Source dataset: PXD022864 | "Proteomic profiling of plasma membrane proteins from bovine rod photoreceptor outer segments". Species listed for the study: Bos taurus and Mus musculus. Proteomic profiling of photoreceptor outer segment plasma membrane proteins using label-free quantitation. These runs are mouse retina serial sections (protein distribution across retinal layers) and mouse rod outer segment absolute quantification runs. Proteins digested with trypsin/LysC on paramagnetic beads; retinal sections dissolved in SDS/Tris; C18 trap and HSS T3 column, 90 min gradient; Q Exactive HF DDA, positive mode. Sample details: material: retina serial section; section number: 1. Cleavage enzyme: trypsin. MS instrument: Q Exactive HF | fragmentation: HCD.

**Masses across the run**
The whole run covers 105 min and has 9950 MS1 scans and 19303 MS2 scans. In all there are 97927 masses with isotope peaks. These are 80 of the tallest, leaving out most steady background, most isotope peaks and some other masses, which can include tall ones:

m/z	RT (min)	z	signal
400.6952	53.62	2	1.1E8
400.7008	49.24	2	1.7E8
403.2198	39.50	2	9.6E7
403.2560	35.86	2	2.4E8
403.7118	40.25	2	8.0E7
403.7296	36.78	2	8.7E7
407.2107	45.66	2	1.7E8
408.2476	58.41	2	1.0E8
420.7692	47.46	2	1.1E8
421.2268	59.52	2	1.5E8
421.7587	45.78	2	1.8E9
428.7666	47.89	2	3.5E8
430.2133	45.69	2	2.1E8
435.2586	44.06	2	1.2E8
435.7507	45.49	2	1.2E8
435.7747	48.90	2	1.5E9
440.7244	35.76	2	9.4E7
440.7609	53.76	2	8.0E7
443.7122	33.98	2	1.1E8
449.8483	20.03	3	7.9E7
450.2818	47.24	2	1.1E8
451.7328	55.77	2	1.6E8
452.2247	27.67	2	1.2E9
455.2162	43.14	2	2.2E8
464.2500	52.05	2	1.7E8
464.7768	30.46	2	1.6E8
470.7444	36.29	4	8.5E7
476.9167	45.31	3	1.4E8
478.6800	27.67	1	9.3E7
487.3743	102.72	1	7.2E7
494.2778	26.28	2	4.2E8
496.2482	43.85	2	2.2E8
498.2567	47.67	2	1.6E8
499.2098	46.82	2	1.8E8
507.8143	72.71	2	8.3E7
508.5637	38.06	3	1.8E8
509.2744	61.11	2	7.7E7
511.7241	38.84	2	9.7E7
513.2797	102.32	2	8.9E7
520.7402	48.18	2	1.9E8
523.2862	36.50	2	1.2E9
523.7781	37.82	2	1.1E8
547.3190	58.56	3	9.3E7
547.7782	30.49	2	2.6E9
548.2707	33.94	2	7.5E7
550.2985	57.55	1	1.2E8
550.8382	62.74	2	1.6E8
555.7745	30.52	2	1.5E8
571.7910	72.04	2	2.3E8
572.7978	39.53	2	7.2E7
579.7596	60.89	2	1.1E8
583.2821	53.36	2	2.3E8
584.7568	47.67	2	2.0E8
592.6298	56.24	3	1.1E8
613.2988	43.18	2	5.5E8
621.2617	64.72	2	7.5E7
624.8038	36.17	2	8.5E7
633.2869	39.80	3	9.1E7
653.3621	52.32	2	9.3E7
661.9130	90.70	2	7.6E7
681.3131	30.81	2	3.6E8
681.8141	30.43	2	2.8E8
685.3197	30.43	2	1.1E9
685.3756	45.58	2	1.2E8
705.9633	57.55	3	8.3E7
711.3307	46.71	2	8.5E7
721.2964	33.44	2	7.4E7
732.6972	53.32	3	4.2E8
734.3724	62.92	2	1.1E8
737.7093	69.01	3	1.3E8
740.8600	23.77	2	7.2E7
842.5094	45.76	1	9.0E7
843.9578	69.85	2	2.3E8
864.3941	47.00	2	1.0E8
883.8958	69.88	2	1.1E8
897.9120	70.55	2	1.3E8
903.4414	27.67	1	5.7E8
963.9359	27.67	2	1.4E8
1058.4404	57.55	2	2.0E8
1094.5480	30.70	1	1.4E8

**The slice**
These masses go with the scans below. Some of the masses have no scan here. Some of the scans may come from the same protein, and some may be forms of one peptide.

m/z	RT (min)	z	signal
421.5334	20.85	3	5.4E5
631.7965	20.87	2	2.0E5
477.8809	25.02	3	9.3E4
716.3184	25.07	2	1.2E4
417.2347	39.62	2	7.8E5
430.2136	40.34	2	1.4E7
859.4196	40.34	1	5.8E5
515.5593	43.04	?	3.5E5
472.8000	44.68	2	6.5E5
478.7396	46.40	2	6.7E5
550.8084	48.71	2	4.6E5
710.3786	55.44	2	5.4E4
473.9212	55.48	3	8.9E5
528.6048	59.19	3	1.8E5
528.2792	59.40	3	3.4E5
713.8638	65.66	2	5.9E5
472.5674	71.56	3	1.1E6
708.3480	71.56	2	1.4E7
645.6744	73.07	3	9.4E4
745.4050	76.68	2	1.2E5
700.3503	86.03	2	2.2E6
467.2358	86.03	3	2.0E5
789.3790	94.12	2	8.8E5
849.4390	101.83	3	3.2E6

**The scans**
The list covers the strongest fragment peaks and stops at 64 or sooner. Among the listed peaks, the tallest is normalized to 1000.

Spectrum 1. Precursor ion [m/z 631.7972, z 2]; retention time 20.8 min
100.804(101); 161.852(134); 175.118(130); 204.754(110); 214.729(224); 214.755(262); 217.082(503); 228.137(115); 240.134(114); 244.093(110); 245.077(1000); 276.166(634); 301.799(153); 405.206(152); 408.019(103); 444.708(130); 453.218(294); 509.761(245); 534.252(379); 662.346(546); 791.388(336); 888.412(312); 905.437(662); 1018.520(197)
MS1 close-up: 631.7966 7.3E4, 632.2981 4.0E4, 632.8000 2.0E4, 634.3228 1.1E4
First choice: DELNEKEETR 99%
Annotated peaks:
100.804(101) = unknown; 161.852(134) = unknown; 175.118(130) = y1; 204.754(110) = unknown; 214.729(224) = unknown; 214.755(262) = unknown; 217.082(503) = a2; 228.137(115) = unknown; 240.134(114) = unknown; 244.093(110) = internal NE; 245.077(1000) = b2; 276.166(634) = y2; 301.799(153) = unknown; 405.206(152) = y3; 408.019(103) = unknown; 444.708(130) = y7-NH3++; 453.218(294) = y7++; 509.761(245) = y8++; 534.252(379) = y4; 662.346(546) = y5; 791.388(336) = y6; 888.412(312) = y7-NH3; 905.437(662) = y7; 1018.520(197) = y8

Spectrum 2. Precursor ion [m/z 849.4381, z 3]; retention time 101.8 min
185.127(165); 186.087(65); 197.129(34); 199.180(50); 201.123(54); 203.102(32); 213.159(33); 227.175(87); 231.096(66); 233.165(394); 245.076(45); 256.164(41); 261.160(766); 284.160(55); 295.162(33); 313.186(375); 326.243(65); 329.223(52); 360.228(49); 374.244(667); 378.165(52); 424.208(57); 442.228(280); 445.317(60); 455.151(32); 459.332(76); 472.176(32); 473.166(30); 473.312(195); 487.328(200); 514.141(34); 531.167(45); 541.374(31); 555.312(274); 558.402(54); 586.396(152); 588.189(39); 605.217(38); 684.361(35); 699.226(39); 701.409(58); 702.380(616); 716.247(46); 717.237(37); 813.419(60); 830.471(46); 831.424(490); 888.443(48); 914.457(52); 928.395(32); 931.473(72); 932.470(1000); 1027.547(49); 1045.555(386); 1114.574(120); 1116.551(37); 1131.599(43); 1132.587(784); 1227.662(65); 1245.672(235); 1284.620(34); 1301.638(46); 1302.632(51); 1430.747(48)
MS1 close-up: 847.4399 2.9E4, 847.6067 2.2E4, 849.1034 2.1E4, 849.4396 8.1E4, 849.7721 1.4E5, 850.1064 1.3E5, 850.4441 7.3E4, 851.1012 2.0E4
First choice: IFLLVDENGDGQLSLTEFIEGAR[+10.0083] 99%
Annotated peaks:
185.127(165) = y1; 186.087(65) = internal GQ; 197.129(34) = unknown; 199.180(50) = internal LL-CO; 201.123(54) = internal LS; 203.102(32) = internal TE-CO; 213.159(33) = internal LV; 227.175(87) = internal LL; 231.096(66) = internal TE; 233.165(394) = a2; 245.076(45) = internal DE; 256.164(41) = y2; 261.160(766) = b2; 284.160(55) = unknown; 295.162(33) = unknown; 313.186(375) = y3; 326.243(65) = internal LLV; 329.223(52) = unknown; 360.228(49) = unknown; 374.244(667) = b3; 378.165(52) = internal TEF; 424.208(57) = unknown; 442.228(280) = y4; 445.317(60) = unknown; 455.151(32) = unknown; 459.332(76) = a4; 472.176(32) = unknown; 473.166(30) = unknown; 473.312(195) = internal FLLV; 487.328(200) = b4; 514.141(34) = unknown; 531.167(45) = unknown; 541.374(31) = unknown; 555.312(274) = y5; 558.402(54) = a5; 586.396(152) = b5; 588.189(39) = unknown; 605.217(38) = unknown; 684.361(35) = unknown; 699.226(39) = unknown; 701.409(58) = unknown; 702.380(616) = y6; 716.247(46) = unknown; 717.237(37) = unknown; 813.419(60) = y7-H2O; 830.471(46) = b7; 831.424(490) = y7; 888.443(48) = unknown; 914.457(52) = y8-H2O; 928.395(32) = unknown; 931.473(72) = unknown; 932.470(1000) = y8; 1027.547(49) = y9-H2O; 1045.555(386) = y9; 1114.574(120) = y10-H2O; 1116.551(37) = b10; 1131.599(43) = unknown; 1132.587(784) = y10; 1227.662(65) = y11-H2O; 1245.672(235) = y11; 1284.620(34) = b12-NH3; 1301.638(46) = b12; 1302.632(51) = b12 13C; 1430.747(48) = y13

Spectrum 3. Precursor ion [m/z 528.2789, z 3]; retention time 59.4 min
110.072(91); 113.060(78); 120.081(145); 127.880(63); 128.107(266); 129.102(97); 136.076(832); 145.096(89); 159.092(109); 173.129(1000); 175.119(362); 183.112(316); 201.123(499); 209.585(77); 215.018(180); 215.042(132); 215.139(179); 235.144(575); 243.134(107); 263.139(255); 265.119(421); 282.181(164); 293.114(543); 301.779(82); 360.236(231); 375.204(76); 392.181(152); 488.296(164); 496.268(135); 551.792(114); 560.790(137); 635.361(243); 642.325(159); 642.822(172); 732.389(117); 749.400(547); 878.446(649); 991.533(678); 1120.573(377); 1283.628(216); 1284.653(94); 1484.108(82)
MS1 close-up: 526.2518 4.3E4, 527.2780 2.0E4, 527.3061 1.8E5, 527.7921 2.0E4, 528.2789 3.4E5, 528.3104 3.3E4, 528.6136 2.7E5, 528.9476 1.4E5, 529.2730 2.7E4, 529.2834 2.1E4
First choice: VTVYELENFQGKR 99%
Annotated peaks:
110.072(91) = unknown; 113.060(78) = unknown; 120.081(145) = imm(F); 127.880(63) = unknown; 128.107(266) = unknown; 129.102(97) = unknown; 136.076(832) = imm(Y); 145.096(89) = unknown; 159.092(109) = unknown; 173.129(1000) = a2; 175.119(362) = y1; 183.112(316) = b2-H2O; 201.123(499) = b2; 209.585(77) = unknown; 215.018(180) = unknown; 215.042(132) = unknown; 215.139(179) = internal EL-CO; 235.144(575) = internal VY-CO; 243.134(107) = internal EL; 263.139(255) = internal VY; 265.119(421) = internal YE-CO; 282.181(164) = b3-H2O; 293.114(543) = internal YE; 301.779(82) = unknown; 360.236(231) = y3; 375.204(76) = y6++; 392.181(152) = internal VYE; 488.296(164) = y4; 496.268(135) = y8++; 551.792(114) = y9-H2O++; 560.790(137) = y9++; 635.361(243) = y5; 642.325(159) = y10++; 642.822(172) = y10++ 13C; 732.389(117) = y6-NH3; 749.400(547) = y6; 878.446(649) = y7; 991.533(678) = y8; 1120.573(377) = y9; 1283.628(216) = y10; 1284.653(94) = unknown; 1484.108(82) = unknown

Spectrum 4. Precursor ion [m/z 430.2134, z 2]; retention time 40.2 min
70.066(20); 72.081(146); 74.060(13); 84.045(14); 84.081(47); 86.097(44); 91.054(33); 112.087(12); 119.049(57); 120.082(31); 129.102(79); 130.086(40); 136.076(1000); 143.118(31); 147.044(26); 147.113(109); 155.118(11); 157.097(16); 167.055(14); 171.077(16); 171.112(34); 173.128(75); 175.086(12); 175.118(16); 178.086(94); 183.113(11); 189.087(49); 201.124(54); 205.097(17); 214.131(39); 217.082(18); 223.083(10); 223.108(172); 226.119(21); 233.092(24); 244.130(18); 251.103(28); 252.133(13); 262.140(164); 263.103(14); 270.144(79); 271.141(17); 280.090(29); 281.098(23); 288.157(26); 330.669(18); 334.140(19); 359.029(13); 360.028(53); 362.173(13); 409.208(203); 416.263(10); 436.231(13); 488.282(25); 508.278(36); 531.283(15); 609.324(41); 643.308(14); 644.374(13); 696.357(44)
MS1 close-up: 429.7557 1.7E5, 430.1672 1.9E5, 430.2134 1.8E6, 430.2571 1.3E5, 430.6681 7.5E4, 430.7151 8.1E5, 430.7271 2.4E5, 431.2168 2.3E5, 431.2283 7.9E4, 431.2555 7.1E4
First choice: YSTVFDK 99%
Annotated peaks:
70.066(20) = unknown; 72.081(146) = imm(V); 74.060(13) = imm(T); 84.045(14) = unknown; 84.081(47) = imm(K-NH3); 86.097(44) = unknown; 91.054(33) = unknown; 112.087(12) = unknown; 119.049(57) = unknown; 120.082(31) = imm(F); 129.102(79) = y1-H2O; 130.086(40) = y1-NH3; 136.076(1000) = imm(Y); 143.118(31) = unknown; 147.044(26) = unknown; 147.113(109) = y1; 155.118(11) = unknown; 157.097(16) = unknown; 167.055(14) = unknown; 171.077(16) = internal ST-H2O; 171.112(34) = unknown; 173.128(75) = internal TV-CO; 175.086(12) = unknown; 175.118(16) = unknown; 178.086(94) = unknown; 183.113(11) = internal TV-H2O; 189.087(49) = internal ST; 201.124(54) = internal TV; 205.097(17) = unknown; 214.131(39) = unknown; 217.082(18) = unknown; 223.083(10) = unknown; 223.108(172) = a2; 226.119(21) = unknown; 233.092(24) = b2-H2O; 244.130(18) = y2-H2O; 251.103(28) = b2; 252.133(13) = unknown; 262.140(164) = y2; 263.103(14) = internal FD; 270.144(79) = internal STV-H2O; 271.141(17) = unknown; 280.090(29) = unknown; 281.098(23) = unknown; 288.157(26) = internal STV; 330.669(18) = unknown; 334.140(19) = b3-H2O; 359.029(13) = unknown; 360.028(53) = unknown; 362.173(13) = internal VFD; 409.208(203) = y3; 416.263(10) = unknown; 436.231(13) = unknown; 488.282(25) = unknown; 508.278(36) = y4; 531.283(15) = unknown; 609.324(41) = y5; 643.308(14) = unknown; 644.374(13) = unknown; 696.357(44) = y6

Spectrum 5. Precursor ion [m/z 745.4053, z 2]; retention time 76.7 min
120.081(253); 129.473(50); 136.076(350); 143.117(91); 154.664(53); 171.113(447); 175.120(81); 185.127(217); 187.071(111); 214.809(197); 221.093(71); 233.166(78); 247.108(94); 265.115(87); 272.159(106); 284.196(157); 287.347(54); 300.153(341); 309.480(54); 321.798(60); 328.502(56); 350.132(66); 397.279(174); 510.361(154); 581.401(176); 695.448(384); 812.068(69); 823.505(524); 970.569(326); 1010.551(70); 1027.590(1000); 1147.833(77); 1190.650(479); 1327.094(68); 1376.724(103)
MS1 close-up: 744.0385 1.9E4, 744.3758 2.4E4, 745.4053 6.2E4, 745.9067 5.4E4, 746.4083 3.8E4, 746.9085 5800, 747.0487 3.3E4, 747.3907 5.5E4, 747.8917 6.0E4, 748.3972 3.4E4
First choice: LGEYGFQNALIVR[+10.0083] 50%; LGEYGFQNAILVR[+10.0083] 50%
Annotated peaks, assuming the first:
120.081(253) = imm(F); 129.473(50) = unknown; 136.076(350) = imm(Y); 143.117(91) = a2; 154.664(53) = unknown; 171.113(447) = b2; 175.120(81) = unknown; 185.127(217) = y1; 187.071(111) = internal GE; 214.809(197) = unknown; 221.093(71) = internal YG; 233.166(78) = unknown; 247.108(94) = unknown; 265.115(87) = unknown; 272.159(106) = a3; 284.196(157) = y2; 287.347(54) = unknown; 300.153(341) = b3; 309.480(54) = unknown; 321.798(60) = unknown; 328.502(56) = unknown; 350.132(66) = internal GEY; 397.279(174) = y3; 510.361(154) = y4; 581.401(176) = y5; 695.448(384) = y6; 812.068(69) = unknown; 823.505(524) = y7; 970.569(326) = y8; 1010.551(70) = y9-NH3; 1027.590(1000) = y9; 1147.833(77) = unknown; 1190.650(479) = y10; 1327.094(68) = unknown; 1376.724(103) = y12

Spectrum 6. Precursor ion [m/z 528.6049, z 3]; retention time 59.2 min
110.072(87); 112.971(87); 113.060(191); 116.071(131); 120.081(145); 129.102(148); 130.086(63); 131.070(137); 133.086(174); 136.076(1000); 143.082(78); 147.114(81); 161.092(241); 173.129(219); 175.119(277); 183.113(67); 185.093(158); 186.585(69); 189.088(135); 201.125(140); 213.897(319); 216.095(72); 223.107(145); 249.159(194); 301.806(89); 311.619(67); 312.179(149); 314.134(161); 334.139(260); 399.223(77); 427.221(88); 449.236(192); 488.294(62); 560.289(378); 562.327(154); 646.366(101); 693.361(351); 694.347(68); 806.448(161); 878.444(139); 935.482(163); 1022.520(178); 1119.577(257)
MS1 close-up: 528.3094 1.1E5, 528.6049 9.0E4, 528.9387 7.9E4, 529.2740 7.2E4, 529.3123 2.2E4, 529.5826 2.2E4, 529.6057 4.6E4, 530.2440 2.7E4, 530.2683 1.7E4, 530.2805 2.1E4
First choice: TSYLPSEIMLHHR 99%
Annotated peaks:
110.072(87) = imm(H); 112.971(87) = unknown; 113.060(191) = unknown; 116.071(131) = unknown; 120.081(145) = unknown; 129.102(148) = unknown; 130.086(63) = unknown; 131.070(137) = unknown; 133.086(174) = unknown; 136.076(1000) = imm(Y); 143.082(78) = unknown; 147.114(81) = unknown; 161.092(241) = a2; 173.129(219) = unknown; 175.119(277) = y1; 183.113(67) = unknown; 185.093(158) = internal PS; 186.585(69) = unknown; 189.088(135) = b2; 201.125(140) = unknown; 213.897(319) = unknown; 216.095(72) = unknown; 223.107(145) = unknown; 249.159(194) = unknown; 301.806(89) = unknown; 311.619(67) = unknown; 312.179(149) = y2; 314.134(161) = internal PSE; 334.139(260) = b3-H2O; 399.223(77) = unknown; 427.221(88) = internal LPSE; 449.236(192) = y3; 488.294(62) = unknown; 560.289(378) = y9++; 562.327(154) = y4; 646.366(101) = unknown; 693.361(351) = y5; 694.347(68) = unknown; 806.448(161) = y6; 878.444(139) = unknown; 935.482(163) = y7; 1022.520(178) = y8; 1119.577(257) = y9

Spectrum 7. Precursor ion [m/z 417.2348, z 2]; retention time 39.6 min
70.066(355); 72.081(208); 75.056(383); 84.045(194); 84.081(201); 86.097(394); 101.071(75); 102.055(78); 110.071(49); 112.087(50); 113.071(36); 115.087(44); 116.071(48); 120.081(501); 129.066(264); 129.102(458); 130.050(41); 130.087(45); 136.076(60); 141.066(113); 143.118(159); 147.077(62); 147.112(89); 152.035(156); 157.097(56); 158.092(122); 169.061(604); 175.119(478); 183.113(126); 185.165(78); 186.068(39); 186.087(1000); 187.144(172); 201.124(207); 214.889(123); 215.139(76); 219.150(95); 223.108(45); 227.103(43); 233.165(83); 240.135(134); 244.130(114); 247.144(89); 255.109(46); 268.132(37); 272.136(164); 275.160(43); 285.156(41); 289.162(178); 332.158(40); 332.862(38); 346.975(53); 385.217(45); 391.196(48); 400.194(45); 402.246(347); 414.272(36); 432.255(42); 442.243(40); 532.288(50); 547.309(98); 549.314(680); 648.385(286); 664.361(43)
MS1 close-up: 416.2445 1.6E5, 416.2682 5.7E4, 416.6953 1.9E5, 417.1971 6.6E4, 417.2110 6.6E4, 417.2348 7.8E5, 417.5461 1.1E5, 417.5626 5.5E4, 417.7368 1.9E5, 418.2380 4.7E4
First choice: GQVFLNR 95%
Annotated peaks:
70.066(355) = unknown; 72.081(208) = imm(V); 75.056(383) = unknown; 84.045(194) = imm(Q-NH3); 84.081(201) = unknown; 86.097(394) = imm(L/I); 101.071(75) = imm(Q); 102.055(78) = unknown; 110.071(49) = unknown; 112.087(50) = imm(R-NH3); 113.071(36) = unknown; 115.087(44) = unknown; 116.071(48) = unknown; 120.081(501) = imm(F); 129.066(264) = unknown; 129.102(458) = unknown; 130.050(41) = unknown; 130.087(45) = unknown; 136.076(60) = unknown; 141.066(113) = unknown; 143.118(159) = unknown; 147.077(62) = unknown; 147.112(89) = unknown; 152.035(156) = unknown; 157.097(56) = unknown; 158.092(122) = a2; 169.061(604) = b2-NH3; 175.119(478) = y1; 183.113(126) = unknown; 185.165(78) = unknown; 186.068(39) = unknown; 186.087(1000) = b2; 187.144(172) = unknown; 201.124(207) = unknown; 214.889(123) = unknown; 215.139(76) = unknown; 219.150(95) = internal VF-CO; 223.108(45) = unknown; 227.103(43) = unknown; 233.165(83) = unknown; 240.135(134) = unknown; 244.130(114) = unknown; 247.144(89) = internal VF; 255.109(46) = unknown; 268.132(37) = b3-NH3; 272.136(164) = y2-NH3; 275.160(43) = y4++; 285.156(41) = b3; 289.162(178) = y2; 332.158(40) = unknown; 332.862(38) = unknown; 346.975(53) = unknown; 385.217(45) = y3-NH3; 391.196(48) = unknown; 400.194(45) = unknown; 402.246(347) = y3; 414.272(36) = unknown; 432.255(42) = unknown; 442.243(40) = unknown; 532.288(50) = y4-NH3; 547.309(98) = unknown; 549.314(680) = y4; 648.385(286) = y5; 664.361(43) = unknown

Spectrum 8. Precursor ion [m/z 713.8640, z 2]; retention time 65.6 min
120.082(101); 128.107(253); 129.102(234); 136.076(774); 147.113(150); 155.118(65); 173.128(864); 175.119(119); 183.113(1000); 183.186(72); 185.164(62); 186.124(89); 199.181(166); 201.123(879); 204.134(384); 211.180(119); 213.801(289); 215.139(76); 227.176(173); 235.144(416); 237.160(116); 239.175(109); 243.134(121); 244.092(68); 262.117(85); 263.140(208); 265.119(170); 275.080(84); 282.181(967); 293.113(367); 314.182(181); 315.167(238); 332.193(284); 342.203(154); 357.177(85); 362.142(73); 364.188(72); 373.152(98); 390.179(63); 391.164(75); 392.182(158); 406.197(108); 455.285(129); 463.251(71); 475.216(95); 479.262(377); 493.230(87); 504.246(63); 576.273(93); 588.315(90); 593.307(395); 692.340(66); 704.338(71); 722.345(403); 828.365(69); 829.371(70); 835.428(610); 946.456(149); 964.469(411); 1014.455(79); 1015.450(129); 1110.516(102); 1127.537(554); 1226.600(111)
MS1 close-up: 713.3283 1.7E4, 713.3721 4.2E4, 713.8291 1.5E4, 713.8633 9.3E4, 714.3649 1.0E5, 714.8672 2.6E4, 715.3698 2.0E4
Against scan 3, the neutral mass is about 156.10 Da lighter. Shared peaks include scan 3's b2. Moved by the same mass: scan 3's y3 to 204.134 (y2 here), y4 to 332.193 (y3 here), y5 to 479.262 (y4 here), y6 to 593.307 (y5 here), y7 to 722.345 (y6 here).
First choice: VTVYELENFQGK 99%
Annotated peaks:
120.082(101) = imm(F); 128.107(253) = unknown; 129.102(234) = y1-H2O; 136.076(774) = imm(Y); 147.113(150) = y1; 155.118(65) = unknown; 173.128(864) = a2; 175.119(119) = unknown; 183.113(1000) = b2-H2O; 183.186(72) = unknown; 185.164(62) = unknown; 186.124(89) = y2-H2O; 199.181(166) = unknown; 201.123(879) = b2; 204.134(384) = y2; 211.180(119) = unknown; 213.801(289) = unknown; 215.139(76) = internal EL-CO; 227.176(173) = unknown; 235.144(416) = internal VY-CO; 237.160(116) = unknown; 239.175(109) = unknown; 243.134(121) = internal EL; 244.092(68) = internal EN; 262.117(85) = internal NF; 263.140(208) = internal VY; 265.119(170) = internal YE-CO; 275.080(84) = unknown; 282.181(967) = b3-H2O; 293.113(367) = internal YE; 314.182(181) = y3-H2O; 315.167(238) = y3-NH3; 332.193(284) = y3; 342.203(154) = unknown; 357.177(85) = internal LEN; 362.142(73) = unknown; 364.188(72) = internal TVY; 373.152(98) = internal ENF-H2O; 390.179(63) = internal NFQ; 391.164(75) = internal ENF; 392.182(158) = internal VYE; 406.197(108) = internal YEL; 455.285(129) = unknown; 463.251(71) = b4; 475.216(95) = unknown; 479.262(377) = y4; 493.230(87) = internal TVYE; 504.246(63) = internal LENF; 576.273(93) = y5-NH3; 588.315(90) = unknown; 593.307(395) = y5; 692.340(66) = unknown; 704.338(71) = y6-H2O; 722.345(403) = y6; 828.365(69) = unknown; 829.371(70) = unknown; 835.428(610) = y7; 946.456(149) = y8-H2O; 964.469(411) = y8; 1014.455(79) = unknown; 1015.450(129) = unknown; 1110.516(102) = y9-NH3; 1127.537(554) = y9; 1226.600(111) = y10

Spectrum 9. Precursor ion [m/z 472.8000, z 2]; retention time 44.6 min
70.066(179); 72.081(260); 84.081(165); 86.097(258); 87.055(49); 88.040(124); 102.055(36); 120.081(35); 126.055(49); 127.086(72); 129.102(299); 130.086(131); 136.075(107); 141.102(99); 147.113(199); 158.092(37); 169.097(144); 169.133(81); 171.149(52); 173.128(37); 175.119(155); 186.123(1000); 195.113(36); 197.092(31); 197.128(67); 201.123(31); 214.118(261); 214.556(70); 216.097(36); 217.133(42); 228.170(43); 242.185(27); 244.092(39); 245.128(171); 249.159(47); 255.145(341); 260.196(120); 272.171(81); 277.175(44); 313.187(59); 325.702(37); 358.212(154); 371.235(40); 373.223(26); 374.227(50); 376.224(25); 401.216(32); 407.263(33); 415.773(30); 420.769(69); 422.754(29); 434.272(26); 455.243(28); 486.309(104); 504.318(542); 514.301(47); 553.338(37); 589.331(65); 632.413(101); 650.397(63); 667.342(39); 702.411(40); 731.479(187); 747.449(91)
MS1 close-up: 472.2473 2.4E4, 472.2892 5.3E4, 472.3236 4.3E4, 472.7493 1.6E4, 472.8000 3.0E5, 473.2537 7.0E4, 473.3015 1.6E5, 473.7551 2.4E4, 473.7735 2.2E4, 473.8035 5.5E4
First choice: NVVKPFLK 99%
Annotated peaks:
70.066(179) = imm(P); 72.081(260) = imm(V); 84.081(165) = imm(K-NH3); 86.097(258) = imm(L/I); 87.055(49) = a1; 88.040(124) = unknown; 102.055(36) = unknown; 120.081(35) = imm(F); 126.055(49) = unknown; 127.086(72) = unknown; 129.102(299) = y1-H2O; 130.086(131) = y1-NH3; 136.075(107) = unknown; 141.102(99) = unknown; 147.113(199) = y1; 158.092(37) = unknown; 169.097(144) = unknown; 169.133(81) = unknown; 171.149(52) = unknown; 173.128(37) = unknown; 175.119(155) = unknown; 186.123(1000) = a2; 195.113(36) = unknown; 197.092(31) = b2-NH3; 197.128(67) = unknown; 201.123(31) = unknown; 214.118(261) = b2; 214.556(70) = unknown; 216.097(36) = unknown; 217.133(42) = internal PF-CO; 228.170(43) = internal VK; 242.185(27) = y2-H2O; 244.092(39) = unknown; 245.128(171) = internal PF; 249.159(47) = unknown; 255.145(341) = unknown; 260.196(120) = y2; 272.171(81) = unknown; 277.175(44) = unknown; 313.187(59) = b3; 325.702(37) = unknown; 358.212(154) = internal PFL; 371.235(40) = unknown; 373.223(26) = internal KPF; 374.227(50) = unknown; 376.224(25) = unknown; 401.216(32) = unknown; 407.263(33) = y3; 415.773(30) = y7++; 420.769(69) = unknown; 422.754(29) = unknown; 434.272(26) = unknown; 455.243(28) = unknown; 486.309(104) = y4-H2O; 504.318(542) = y4; 514.301(47) = unknown; 553.338(37) = unknown; 589.331(65) = unknown; 632.413(101) = y5; 650.397(63) = unknown; 667.342(39) = unknown; 702.411(40) = unknown; 731.479(187) = y6; 747.449(91) = unknown

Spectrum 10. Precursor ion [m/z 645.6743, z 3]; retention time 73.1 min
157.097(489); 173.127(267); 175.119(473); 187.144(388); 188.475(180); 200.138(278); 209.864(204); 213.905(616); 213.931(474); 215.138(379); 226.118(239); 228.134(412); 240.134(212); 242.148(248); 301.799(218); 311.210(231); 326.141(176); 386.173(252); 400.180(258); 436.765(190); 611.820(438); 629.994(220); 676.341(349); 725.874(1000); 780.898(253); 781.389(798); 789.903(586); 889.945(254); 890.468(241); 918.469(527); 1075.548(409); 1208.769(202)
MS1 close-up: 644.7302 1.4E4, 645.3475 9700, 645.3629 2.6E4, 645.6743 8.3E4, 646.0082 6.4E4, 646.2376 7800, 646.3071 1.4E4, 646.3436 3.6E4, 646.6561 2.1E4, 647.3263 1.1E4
First choice: VGSIQVESGPW[+3.9949]LAFERR 35%; another sequence or form 65%
Annotated peaks:
157.097(489) = b2; 173.127(267) = unknown; 175.119(473) = y1; 187.144(388) = unknown; 188.475(180) = unknown; 200.138(278) = internal QV-CO; 209.864(204) = unknown; 213.905(616) = unknown; 213.931(474) = unknown; 215.138(379) = unknown; 226.118(239) = b3-H2O; 228.134(412) = internal QV; 240.134(212) = unknown; 242.148(248) = internal IQ; 301.799(218) = unknown; 311.210(231) = unknown; 326.141(176) = unknown; 386.173(252) = unknown; 400.180(258) = unknown; 436.765(190) = unknown; 611.820(438) = y10++; 629.994(220) = unknown; 676.341(349) = y11++; 725.874(1000) = y12++; 780.898(253) = y13-H2O++; 781.389(798) = y13-NH3++; 789.903(586) = y13++; 889.945(254) = unknown; 890.468(241) = unknown; 918.469(527) = y16++; 1075.548(409) = unknown; 1208.769(202) = unknown

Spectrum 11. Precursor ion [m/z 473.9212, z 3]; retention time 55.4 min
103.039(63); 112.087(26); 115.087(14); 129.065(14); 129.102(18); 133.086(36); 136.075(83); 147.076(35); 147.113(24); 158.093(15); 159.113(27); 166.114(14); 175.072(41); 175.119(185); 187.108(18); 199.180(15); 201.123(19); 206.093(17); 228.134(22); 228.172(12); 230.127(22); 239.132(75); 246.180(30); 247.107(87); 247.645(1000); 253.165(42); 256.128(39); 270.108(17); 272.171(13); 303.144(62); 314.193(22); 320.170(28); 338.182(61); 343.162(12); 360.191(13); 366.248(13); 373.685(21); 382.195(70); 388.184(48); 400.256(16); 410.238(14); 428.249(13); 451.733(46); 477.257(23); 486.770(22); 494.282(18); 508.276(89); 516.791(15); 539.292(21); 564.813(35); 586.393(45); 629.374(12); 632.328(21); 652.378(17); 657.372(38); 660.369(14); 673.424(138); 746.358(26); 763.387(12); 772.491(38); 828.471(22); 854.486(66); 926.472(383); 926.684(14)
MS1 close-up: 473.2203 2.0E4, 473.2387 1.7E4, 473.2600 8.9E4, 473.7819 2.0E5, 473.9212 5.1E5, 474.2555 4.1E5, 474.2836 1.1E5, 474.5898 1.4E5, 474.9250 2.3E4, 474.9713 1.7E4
First choice: [-17.0265]-QYLLRPGDYRR 99%
Annotated peaks:
103.039(63) = unknown; 112.087(26) = imm(R-NH3); 115.087(14) = unknown; 129.065(14) = unknown; 129.102(18) = unknown; 133.086(36) = unknown; 136.075(83) = imm(Y); 147.076(35) = unknown; 147.113(24) = unknown; 158.093(15) = y1-NH3; 159.113(27) = unknown; 166.114(14) = y2++; 175.072(41) = unknown; 175.119(185) = y1; 187.108(18) = unknown; 199.180(15) = unknown; 201.123(19) = unknown; 206.093(17) = unknown; 228.134(22) = unknown; 228.172(12) = unknown; 230.127(22) = unknown; 239.132(75) = y3-NH3++; 246.180(30) = unknown; 247.107(87) = a2; 247.645(1000) = y3++; 253.165(42) = unknown; 256.128(39) = unknown; 270.108(17) = internal PGD; 272.171(13) = unknown; 303.144(62) = unknown; 314.193(22) = y2-NH3; 320.170(28) = internal YR; 338.182(61) = unknown; 343.162(12) = unknown; 360.191(13) = a3; 366.248(13) = unknown; 373.685(21) = y6-NH3++; 382.195(70) = y6++; 388.184(48) = b3; 400.256(16) = unknown; 410.238(14) = unknown; 428.249(13) = unknown; 451.733(46) = y7-NH3++; 477.257(23) = y3-NH3; 486.770(22) = unknown; 494.282(18) = y3; 508.276(89) = y8-NH3++; 516.791(15) = y8++; 539.292(21) = unknown; 564.813(35) = y9-NH3++; 586.393(45) = unknown; 629.374(12) = a5; 632.328(21) = unknown; 652.378(17) = unknown; 657.372(38) = b5; 660.369(14) = unknown; 673.424(138) = unknown; 746.358(26) = y6-NH3; 763.387(12) = y6; 772.491(38) = unknown; 828.471(22) = unknown; 854.486(66) = unknown; 926.472(383) = b8; 926.684(14) = unknown

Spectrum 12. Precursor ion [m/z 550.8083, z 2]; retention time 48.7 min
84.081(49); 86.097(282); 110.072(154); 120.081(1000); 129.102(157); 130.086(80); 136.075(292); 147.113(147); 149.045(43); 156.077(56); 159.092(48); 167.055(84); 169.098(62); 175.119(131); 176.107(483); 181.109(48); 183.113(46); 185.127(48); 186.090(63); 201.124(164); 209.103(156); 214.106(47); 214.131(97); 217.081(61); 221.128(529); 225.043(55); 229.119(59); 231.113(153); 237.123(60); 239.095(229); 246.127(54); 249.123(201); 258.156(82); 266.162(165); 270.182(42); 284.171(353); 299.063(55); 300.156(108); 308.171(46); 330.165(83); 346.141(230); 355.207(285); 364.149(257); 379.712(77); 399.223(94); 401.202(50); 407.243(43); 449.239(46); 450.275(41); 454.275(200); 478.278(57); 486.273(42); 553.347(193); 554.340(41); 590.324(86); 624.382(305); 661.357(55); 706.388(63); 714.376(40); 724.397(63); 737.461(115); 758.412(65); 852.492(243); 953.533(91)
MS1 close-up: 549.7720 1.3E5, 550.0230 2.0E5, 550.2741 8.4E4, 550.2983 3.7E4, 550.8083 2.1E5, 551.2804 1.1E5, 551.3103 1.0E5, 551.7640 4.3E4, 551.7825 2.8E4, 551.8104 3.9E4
First choice: FTDLAVVAHK 99%
Annotated peaks:
84.081(49) = imm(K-NH3); 86.097(282) = imm(L/I); 110.072(154) = imm(H); 120.081(1000) = imm(F); 129.102(157) = y1-H2O; 130.086(80) = y1-NH3; 136.075(292) = unknown; 147.113(147) = y1; 149.045(43) = unknown; 156.077(56) = unknown; 159.092(48) = unknown; 167.055(84) = unknown; 169.098(62) = unknown; 175.119(131) = unknown; 176.107(483) = unknown; 181.109(48) = internal AH-CO; 183.113(46) = unknown; 185.127(48) = internal LA; 186.090(63) = unknown; 201.124(164) = internal DL-CO; 209.103(156) = internal AH; 214.106(47) = unknown; 214.131(97) = unknown; 217.081(61) = internal TD; 221.128(529) = a2; 225.043(55) = unknown; 229.119(59) = internal DL; 231.113(153) = b2-H2O; 237.123(60) = unknown; 239.095(229) = unknown; 246.127(54) = unknown; 249.123(201) = b2; 258.156(82) = unknown; 266.162(165) = y2-H2O; 270.182(42) = internal AVV; 284.171(353) = y2; 299.063(55) = unknown; 300.156(108) = internal DLA; 308.171(46) = internal VAH; 330.165(83) = internal TDL; 346.141(230) = b3-H2O; 355.207(285) = y3; 364.149(257) = b3; 379.712(77) = unknown; 399.223(94) = internal DLAV; 401.202(50) = internal TDLA; 407.243(43) = unknown; 449.239(46) = unknown; 450.275(41) = unknown; 454.275(200) = y4; 478.278(57) = unknown; 486.273(42) = unknown; 553.347(193) = y5; 554.340(41) = unknown; 590.324(86) = unknown; 624.382(305) = y6; 661.357(55) = unknown; 706.388(63) = unknown; 714.376(40) = unknown; 724.397(63) = unknown; 737.461(115) = y7; 758.412(65) = unknown; 852.492(243) = y8; 953.533(91) = y9

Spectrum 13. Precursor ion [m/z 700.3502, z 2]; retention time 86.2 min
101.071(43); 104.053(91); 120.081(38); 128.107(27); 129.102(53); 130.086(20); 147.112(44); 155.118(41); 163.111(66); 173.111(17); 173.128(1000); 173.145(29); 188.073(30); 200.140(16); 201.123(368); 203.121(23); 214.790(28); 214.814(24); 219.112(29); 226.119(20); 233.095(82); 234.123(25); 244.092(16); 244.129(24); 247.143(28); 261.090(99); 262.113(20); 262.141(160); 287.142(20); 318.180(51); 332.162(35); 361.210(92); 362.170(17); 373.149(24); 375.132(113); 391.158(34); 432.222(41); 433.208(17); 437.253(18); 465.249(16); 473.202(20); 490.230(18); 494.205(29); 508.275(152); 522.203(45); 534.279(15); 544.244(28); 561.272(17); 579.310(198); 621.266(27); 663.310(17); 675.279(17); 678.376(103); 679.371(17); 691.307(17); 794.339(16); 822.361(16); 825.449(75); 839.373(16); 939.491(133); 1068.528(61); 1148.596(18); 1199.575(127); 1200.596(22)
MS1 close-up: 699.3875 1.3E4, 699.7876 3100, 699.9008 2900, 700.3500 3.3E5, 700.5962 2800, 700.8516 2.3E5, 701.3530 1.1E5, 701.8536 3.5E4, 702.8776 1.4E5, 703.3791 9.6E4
First choice: TVMENFVAFVDK 99%
Annotated peaks:
101.071(43) = unknown; 104.053(91) = imm(M); 120.081(38) = imm(F); 128.107(27) = unknown; 129.102(53) = y1-H2O; 130.086(20) = y1-NH3; 147.112(44) = y1; 155.118(41) = unknown; 163.111(66) = unknown; 173.111(17) = unknown; 173.128(1000) = a2; 173.145(29) = unknown; 188.073(30) = unknown; 200.140(16) = unknown; 201.123(368) = b2; 203.121(23) = unknown; 214.790(28) = unknown; 214.814(24) = unknown; 219.112(29) = internal AF; 226.119(20) = unknown; 233.095(82) = internal ME-CO; 234.123(25) = unknown; 244.092(16) = internal EN; 244.129(24) = y2-H2O; 247.143(28) = internal FV; 261.090(99) = internal ME; 262.113(20) = unknown; 262.141(160) = y2; 287.142(20) = unknown; 318.180(51) = internal FVA; 332.162(35) = b3; 361.210(92) = y3; 362.170(17) = internal FVD; 373.149(24) = internal ENF-H2O; 375.132(113) = internal MEN; 391.158(34) = internal ENF; 432.222(41) = internal NFVA; 433.208(17) = internal AFVD; 437.253(18) = unknown; 465.249(16) = internal FVAF; 473.202(20) = unknown; 490.230(18) = internal ENFV; 494.205(29) = unknown; 508.275(152) = y4; 522.203(45) = internal MENF; 534.279(15) = unknown; 544.244(28) = unknown; 561.272(17) = unknown; 579.310(198) = y5; 621.266(27) = unknown; 663.310(17) = unknown; 675.279(17) = unknown; 678.376(103) = y6; 679.371(17) = unknown; 691.307(17) = unknown; 794.339(16) = unknown; 822.361(16) = unknown; 825.449(75) = y7; 839.373(16) = unknown; 939.491(133) = y8; 1068.528(61) = y9; 1148.596(18) = unknown; 1199.575(127) = y10; 1200.596(22) = unknown

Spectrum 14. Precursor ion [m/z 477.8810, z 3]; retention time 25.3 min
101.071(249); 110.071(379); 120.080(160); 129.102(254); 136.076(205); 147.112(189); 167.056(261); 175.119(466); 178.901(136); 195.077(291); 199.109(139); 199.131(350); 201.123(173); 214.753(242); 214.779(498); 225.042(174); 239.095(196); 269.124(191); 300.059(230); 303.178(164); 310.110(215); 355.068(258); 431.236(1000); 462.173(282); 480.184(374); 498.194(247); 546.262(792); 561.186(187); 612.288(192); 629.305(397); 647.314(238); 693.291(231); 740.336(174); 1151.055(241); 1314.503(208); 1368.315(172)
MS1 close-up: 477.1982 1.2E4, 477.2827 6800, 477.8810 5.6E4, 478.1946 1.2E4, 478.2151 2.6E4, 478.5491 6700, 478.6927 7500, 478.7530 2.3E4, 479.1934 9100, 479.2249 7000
First choice: DGHSTLQM[+15.9949]DGAQR 99%
Annotated peaks:
101.071(249) = imm(Q); 110.071(379) = imm(H); 120.080(160) = unknown; 129.102(254) = unknown; 136.076(205) = unknown; 147.112(189) = unknown; 167.056(261) = unknown; 175.119(466) = y1; 178.901(136) = unknown; 195.077(291) = unknown; 199.109(139) = unknown; 199.131(350) = unknown; 201.123(173) = unknown; 214.753(242) = unknown; 214.779(498) = unknown; 225.042(174) = unknown; 239.095(196) = unknown; 269.124(191) = unknown; 300.059(230) = unknown; 303.178(164) = y2; 310.110(215) = unknown; 355.068(258) = unknown; 431.236(1000) = y4; 462.173(282) = unknown; 480.184(374) = b5-H2O; 498.194(247) = b5; 546.262(792) = y5; 561.186(187) = unknown; 612.288(192) = unknown; 629.305(397) = unknown; 647.314(238) = unknown; 693.291(231) = y6; 740.336(174) = unknown; 1151.055(241) = unknown; 1314.503(208) = unknown; 1368.315(172) = unknown

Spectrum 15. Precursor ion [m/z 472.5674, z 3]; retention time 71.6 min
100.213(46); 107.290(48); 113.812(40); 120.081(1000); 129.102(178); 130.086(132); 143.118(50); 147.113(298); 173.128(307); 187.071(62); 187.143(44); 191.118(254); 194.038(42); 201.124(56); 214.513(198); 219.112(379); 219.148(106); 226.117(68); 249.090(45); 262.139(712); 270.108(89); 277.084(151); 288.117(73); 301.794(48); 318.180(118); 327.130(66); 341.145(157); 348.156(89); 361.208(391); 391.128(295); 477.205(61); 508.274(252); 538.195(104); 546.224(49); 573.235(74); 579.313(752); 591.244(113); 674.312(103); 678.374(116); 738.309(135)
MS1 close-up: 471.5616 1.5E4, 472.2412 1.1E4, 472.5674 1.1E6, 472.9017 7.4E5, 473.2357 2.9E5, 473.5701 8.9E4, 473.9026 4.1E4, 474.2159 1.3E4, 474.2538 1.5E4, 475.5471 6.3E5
Against scan 13, the neutral mass is about 15.99 Da heavier. The peaks in common include that scan's b2, y1, y2, y3, y4, y5 and y6. Moved by the same mass: that scan's b3 to 348.156.
First choice: TVM[+15.9949]ENFVAFVDK 99%
Annotated peaks:
100.213(46) = unknown; 107.290(48) = unknown; 113.812(40) = unknown; 120.081(1000) = imm(F); 129.102(178) = y1-H2O; 130.086(132) = y1-NH3; 143.118(50) = unknown; 147.113(298) = y1; 173.128(307) = a2; 187.071(62) = unknown; 187.143(44) = unknown; 191.118(254) = internal AF-CO; 194.038(42) = unknown; 201.124(56) = b2; 214.513(198) = unknown; 219.112(379) = internal AF; 219.148(106) = unknown; 226.117(68) = unknown; 249.090(45) = internal M[+15.9949]E-CO; 262.139(712) = y2; 270.108(89) = unknown; 277.084(151) = internal M[+15.9949]E; 288.117(73) = unknown; 301.794(48) = unknown; 318.180(118) = internal FVA; 327.130(66) = unknown; 341.145(157) = unknown; 348.156(89) = b3; 361.208(391) = y3; 391.128(295) = internal M[+15.9949]EN; 477.205(61) = b4; 508.274(252) = y4; 538.195(104) = internal M[+15.9949]ENF; 546.224(49) = unknown; 573.235(74) = b5-H2O; 579.313(752) = y5; 591.244(113) = b5; 674.312(103) = b6-CH4SO; 678.374(116) = y6; 738.309(135) = b6

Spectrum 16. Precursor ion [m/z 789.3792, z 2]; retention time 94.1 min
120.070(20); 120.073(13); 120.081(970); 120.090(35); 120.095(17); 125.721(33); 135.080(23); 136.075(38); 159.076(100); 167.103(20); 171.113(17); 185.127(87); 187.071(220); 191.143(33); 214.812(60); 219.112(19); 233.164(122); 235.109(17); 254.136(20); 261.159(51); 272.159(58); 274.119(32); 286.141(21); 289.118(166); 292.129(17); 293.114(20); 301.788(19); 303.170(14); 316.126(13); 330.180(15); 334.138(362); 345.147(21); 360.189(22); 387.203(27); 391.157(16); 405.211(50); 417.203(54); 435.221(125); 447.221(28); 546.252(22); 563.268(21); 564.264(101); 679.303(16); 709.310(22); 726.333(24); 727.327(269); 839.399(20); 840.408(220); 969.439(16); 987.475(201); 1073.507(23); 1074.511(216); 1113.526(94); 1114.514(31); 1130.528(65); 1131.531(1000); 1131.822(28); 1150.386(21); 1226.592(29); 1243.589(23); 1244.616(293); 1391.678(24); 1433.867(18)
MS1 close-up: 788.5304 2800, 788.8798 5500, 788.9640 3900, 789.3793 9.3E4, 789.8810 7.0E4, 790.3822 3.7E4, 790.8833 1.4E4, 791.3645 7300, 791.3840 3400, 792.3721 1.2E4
First choice: DAFLGSFLYEYSR[+10.0083] 99%
Annotated peaks:
120.070(20) = unknown; 120.073(13) = unknown; 120.081(970) = imm(F); 120.090(35) = unknown; 120.095(17) = unknown; 125.721(33) = unknown; 135.080(23) = unknown; 136.075(38) = imm(Y); 159.076(100) = a2; 167.103(20) = unknown; 171.113(17) = internal LG; 185.127(87) = y1; 187.071(220) = b2; 191.143(33) = unknown; 214.812(60) = unknown; 219.112(19) = internal AF; 233.164(122) = internal FL-CO; 235.109(17) = internal SF; 254.136(20) = unknown; 261.159(51) = internal FL; 272.159(58) = y2; 274.119(32) = internal GSF-H2O; 286.141(21) = unknown; 289.118(166) = unknown; 292.129(17) = internal GSF; 293.114(20) = internal YE; 301.788(19) = unknown; 303.170(14) = unknown; 316.126(13) = b3-H2O; 330.180(15) = unknown; 334.138(362) = b3; 345.147(21) = unknown; 360.189(22) = unknown; 387.203(27) = unknown; 391.157(16) = unknown; 405.211(50) = internal FLGS; 417.203(54) = unknown; 435.221(125) = y3; 447.221(28) = b4; 546.252(22) = y4-H2O; 563.268(21) = unknown; 564.264(101) = y4; 679.303(16) = unknown; 709.310(22) = y5-H2O; 726.333(24) = unknown; 727.327(269) = y5; 839.399(20) = unknown; 840.408(220) = y6; 969.439(16) = unknown; 987.475(201) = y7; 1073.507(23) = unknown; 1074.511(216) = y8; 1113.526(94) = y9-H2O; 1114.514(31) = y9-NH3; 1130.528(65) = unknown; 1131.531(1000) = y9; 1131.822(28) = unknown; 1150.386(21) = unknown; 1226.592(29) = unknown; 1243.589(23) = unknown; 1244.616(293) = y10; 1391.678(24) = y11; 1433.867(18) = unknown

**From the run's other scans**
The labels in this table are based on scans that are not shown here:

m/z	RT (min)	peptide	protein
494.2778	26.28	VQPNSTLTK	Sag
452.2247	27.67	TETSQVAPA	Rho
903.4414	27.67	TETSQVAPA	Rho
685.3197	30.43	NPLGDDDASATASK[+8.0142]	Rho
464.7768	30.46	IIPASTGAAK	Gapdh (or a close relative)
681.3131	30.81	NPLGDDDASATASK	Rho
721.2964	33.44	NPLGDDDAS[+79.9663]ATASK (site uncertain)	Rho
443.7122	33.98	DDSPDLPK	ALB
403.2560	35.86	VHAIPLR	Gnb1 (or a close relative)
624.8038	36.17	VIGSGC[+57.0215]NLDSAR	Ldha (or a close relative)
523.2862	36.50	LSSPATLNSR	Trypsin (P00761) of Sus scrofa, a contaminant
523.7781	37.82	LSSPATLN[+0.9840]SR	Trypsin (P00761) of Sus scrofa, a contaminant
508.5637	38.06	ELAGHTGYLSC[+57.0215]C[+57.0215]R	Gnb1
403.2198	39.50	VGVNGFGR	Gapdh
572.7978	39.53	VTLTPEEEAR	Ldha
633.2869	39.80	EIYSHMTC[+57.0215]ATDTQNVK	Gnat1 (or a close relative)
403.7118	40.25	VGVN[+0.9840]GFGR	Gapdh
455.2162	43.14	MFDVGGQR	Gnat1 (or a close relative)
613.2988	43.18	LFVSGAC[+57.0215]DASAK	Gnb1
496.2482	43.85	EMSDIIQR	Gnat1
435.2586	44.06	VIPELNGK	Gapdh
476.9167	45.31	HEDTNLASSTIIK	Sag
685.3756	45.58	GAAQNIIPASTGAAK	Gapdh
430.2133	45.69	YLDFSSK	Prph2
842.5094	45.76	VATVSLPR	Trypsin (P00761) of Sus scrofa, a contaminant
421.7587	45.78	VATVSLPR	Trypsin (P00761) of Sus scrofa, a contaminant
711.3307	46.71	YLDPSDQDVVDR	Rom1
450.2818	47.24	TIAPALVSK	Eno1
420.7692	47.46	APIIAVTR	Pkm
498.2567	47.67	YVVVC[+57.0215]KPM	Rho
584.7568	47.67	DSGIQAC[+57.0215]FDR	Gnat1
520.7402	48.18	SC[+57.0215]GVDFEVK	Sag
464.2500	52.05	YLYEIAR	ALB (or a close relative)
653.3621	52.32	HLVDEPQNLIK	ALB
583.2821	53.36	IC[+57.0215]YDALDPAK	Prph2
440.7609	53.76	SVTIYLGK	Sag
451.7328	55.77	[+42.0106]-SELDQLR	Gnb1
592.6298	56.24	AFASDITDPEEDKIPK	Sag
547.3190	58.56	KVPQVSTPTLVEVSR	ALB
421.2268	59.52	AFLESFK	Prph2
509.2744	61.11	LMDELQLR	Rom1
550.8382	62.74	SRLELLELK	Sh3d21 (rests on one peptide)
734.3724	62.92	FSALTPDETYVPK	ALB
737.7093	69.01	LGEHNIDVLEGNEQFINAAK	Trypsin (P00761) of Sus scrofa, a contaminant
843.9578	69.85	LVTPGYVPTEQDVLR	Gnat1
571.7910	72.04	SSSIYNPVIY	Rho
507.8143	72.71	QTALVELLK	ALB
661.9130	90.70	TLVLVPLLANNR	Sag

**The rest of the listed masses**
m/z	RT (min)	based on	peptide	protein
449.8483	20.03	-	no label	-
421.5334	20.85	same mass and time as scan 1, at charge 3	DELNEKEETR	Rlbp1
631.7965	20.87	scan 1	DELNEKEETR	Rlbp1
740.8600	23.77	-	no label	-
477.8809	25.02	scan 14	DGHSTLQM[+15.9949]DGAQR	Kcnj13
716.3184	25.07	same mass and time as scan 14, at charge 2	DGHSTLQM[+15.9949]DGAQR	Kcnj13
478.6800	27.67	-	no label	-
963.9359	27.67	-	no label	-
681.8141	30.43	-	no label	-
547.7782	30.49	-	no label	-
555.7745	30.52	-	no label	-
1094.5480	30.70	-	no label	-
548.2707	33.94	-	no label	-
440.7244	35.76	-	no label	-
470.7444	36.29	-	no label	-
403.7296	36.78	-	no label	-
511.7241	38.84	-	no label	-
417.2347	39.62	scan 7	GQVFLNR	Glb1l2
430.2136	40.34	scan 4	YSTVFDK	ALB
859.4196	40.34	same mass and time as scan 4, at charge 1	YSTVFDK	ALB
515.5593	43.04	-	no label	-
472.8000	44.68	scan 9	NVVKPFLK	Rlbp1
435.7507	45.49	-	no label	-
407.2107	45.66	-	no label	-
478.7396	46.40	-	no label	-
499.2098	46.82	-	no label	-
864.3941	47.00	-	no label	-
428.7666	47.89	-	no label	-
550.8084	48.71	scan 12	FTDLAVVAHK	Kcnj13
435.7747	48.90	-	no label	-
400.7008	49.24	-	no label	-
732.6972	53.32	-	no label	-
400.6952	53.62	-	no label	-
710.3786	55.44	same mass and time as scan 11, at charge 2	[-17.0265]-QYLLRPGDYRR	Cryga (or a close relative)
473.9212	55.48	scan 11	[-17.0265]-QYLLRPGDYRR	Cryga (or a close relative)
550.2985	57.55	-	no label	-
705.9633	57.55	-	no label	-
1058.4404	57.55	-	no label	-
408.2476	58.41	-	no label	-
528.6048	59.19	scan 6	TSYLPSEIMLHHR	Kcnj13
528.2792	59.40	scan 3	VTVYELENFQGKR	Crybb3
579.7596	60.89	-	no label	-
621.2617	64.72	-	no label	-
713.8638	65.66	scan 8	VTVYELENFQGK	Crybb3
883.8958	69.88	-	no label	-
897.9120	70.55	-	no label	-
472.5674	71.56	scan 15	TVM[+15.9949]ENFVAFVDK	ALB
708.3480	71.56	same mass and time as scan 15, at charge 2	TVM[+15.9949]ENFVAFVDK	ALB
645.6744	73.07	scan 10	VGSIQVESGPW[+3.9949]LAFERR (only a guess)	Crybb3, if the peptide is right
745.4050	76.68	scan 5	LGEYGFQNALIVR[+10.0083] (I or L uncertain)	ALB
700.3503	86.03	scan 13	TVMENFVAFVDK	ALB
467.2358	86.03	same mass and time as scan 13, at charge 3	TVMENFVAFVDK	ALB
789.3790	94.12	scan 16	DAFLGSFLYEYSR[+10.0083]	ALB
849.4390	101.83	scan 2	IFLLVDENGDGQLSLTEFIEGAR[+10.0083]	Guca1b
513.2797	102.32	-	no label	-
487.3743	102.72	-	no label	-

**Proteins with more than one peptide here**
- Scans 1 and 9: 2 peptides of Retinaldehyde-binding protein 1 (Rlbp1, Q9Z275). These scans cover residues 50-59 and 252-259 of its 317 residues.
- Scans 3 and 8: 2 peptides of Beta-crystallin B3 (Crybb3, Q9JJU9). These scans cover residues 26-38 of its 211 residues. Scan 10 may belong here too.
- Scans 4, 5, 13, 15 and 16: 4 peptides of Albumin (ALB, P02769, Bos taurus). These scans cover residues 347-359, 393-399, 421-433 and 569-580 of its 607 residues.
- Scans 6, 12 and 14: 3 peptides of Inward rectifier potassium channel 13 (Kcnj13, P86046). These scans cover residues 24-36, 172-181 and 286-298 of its 360 residues.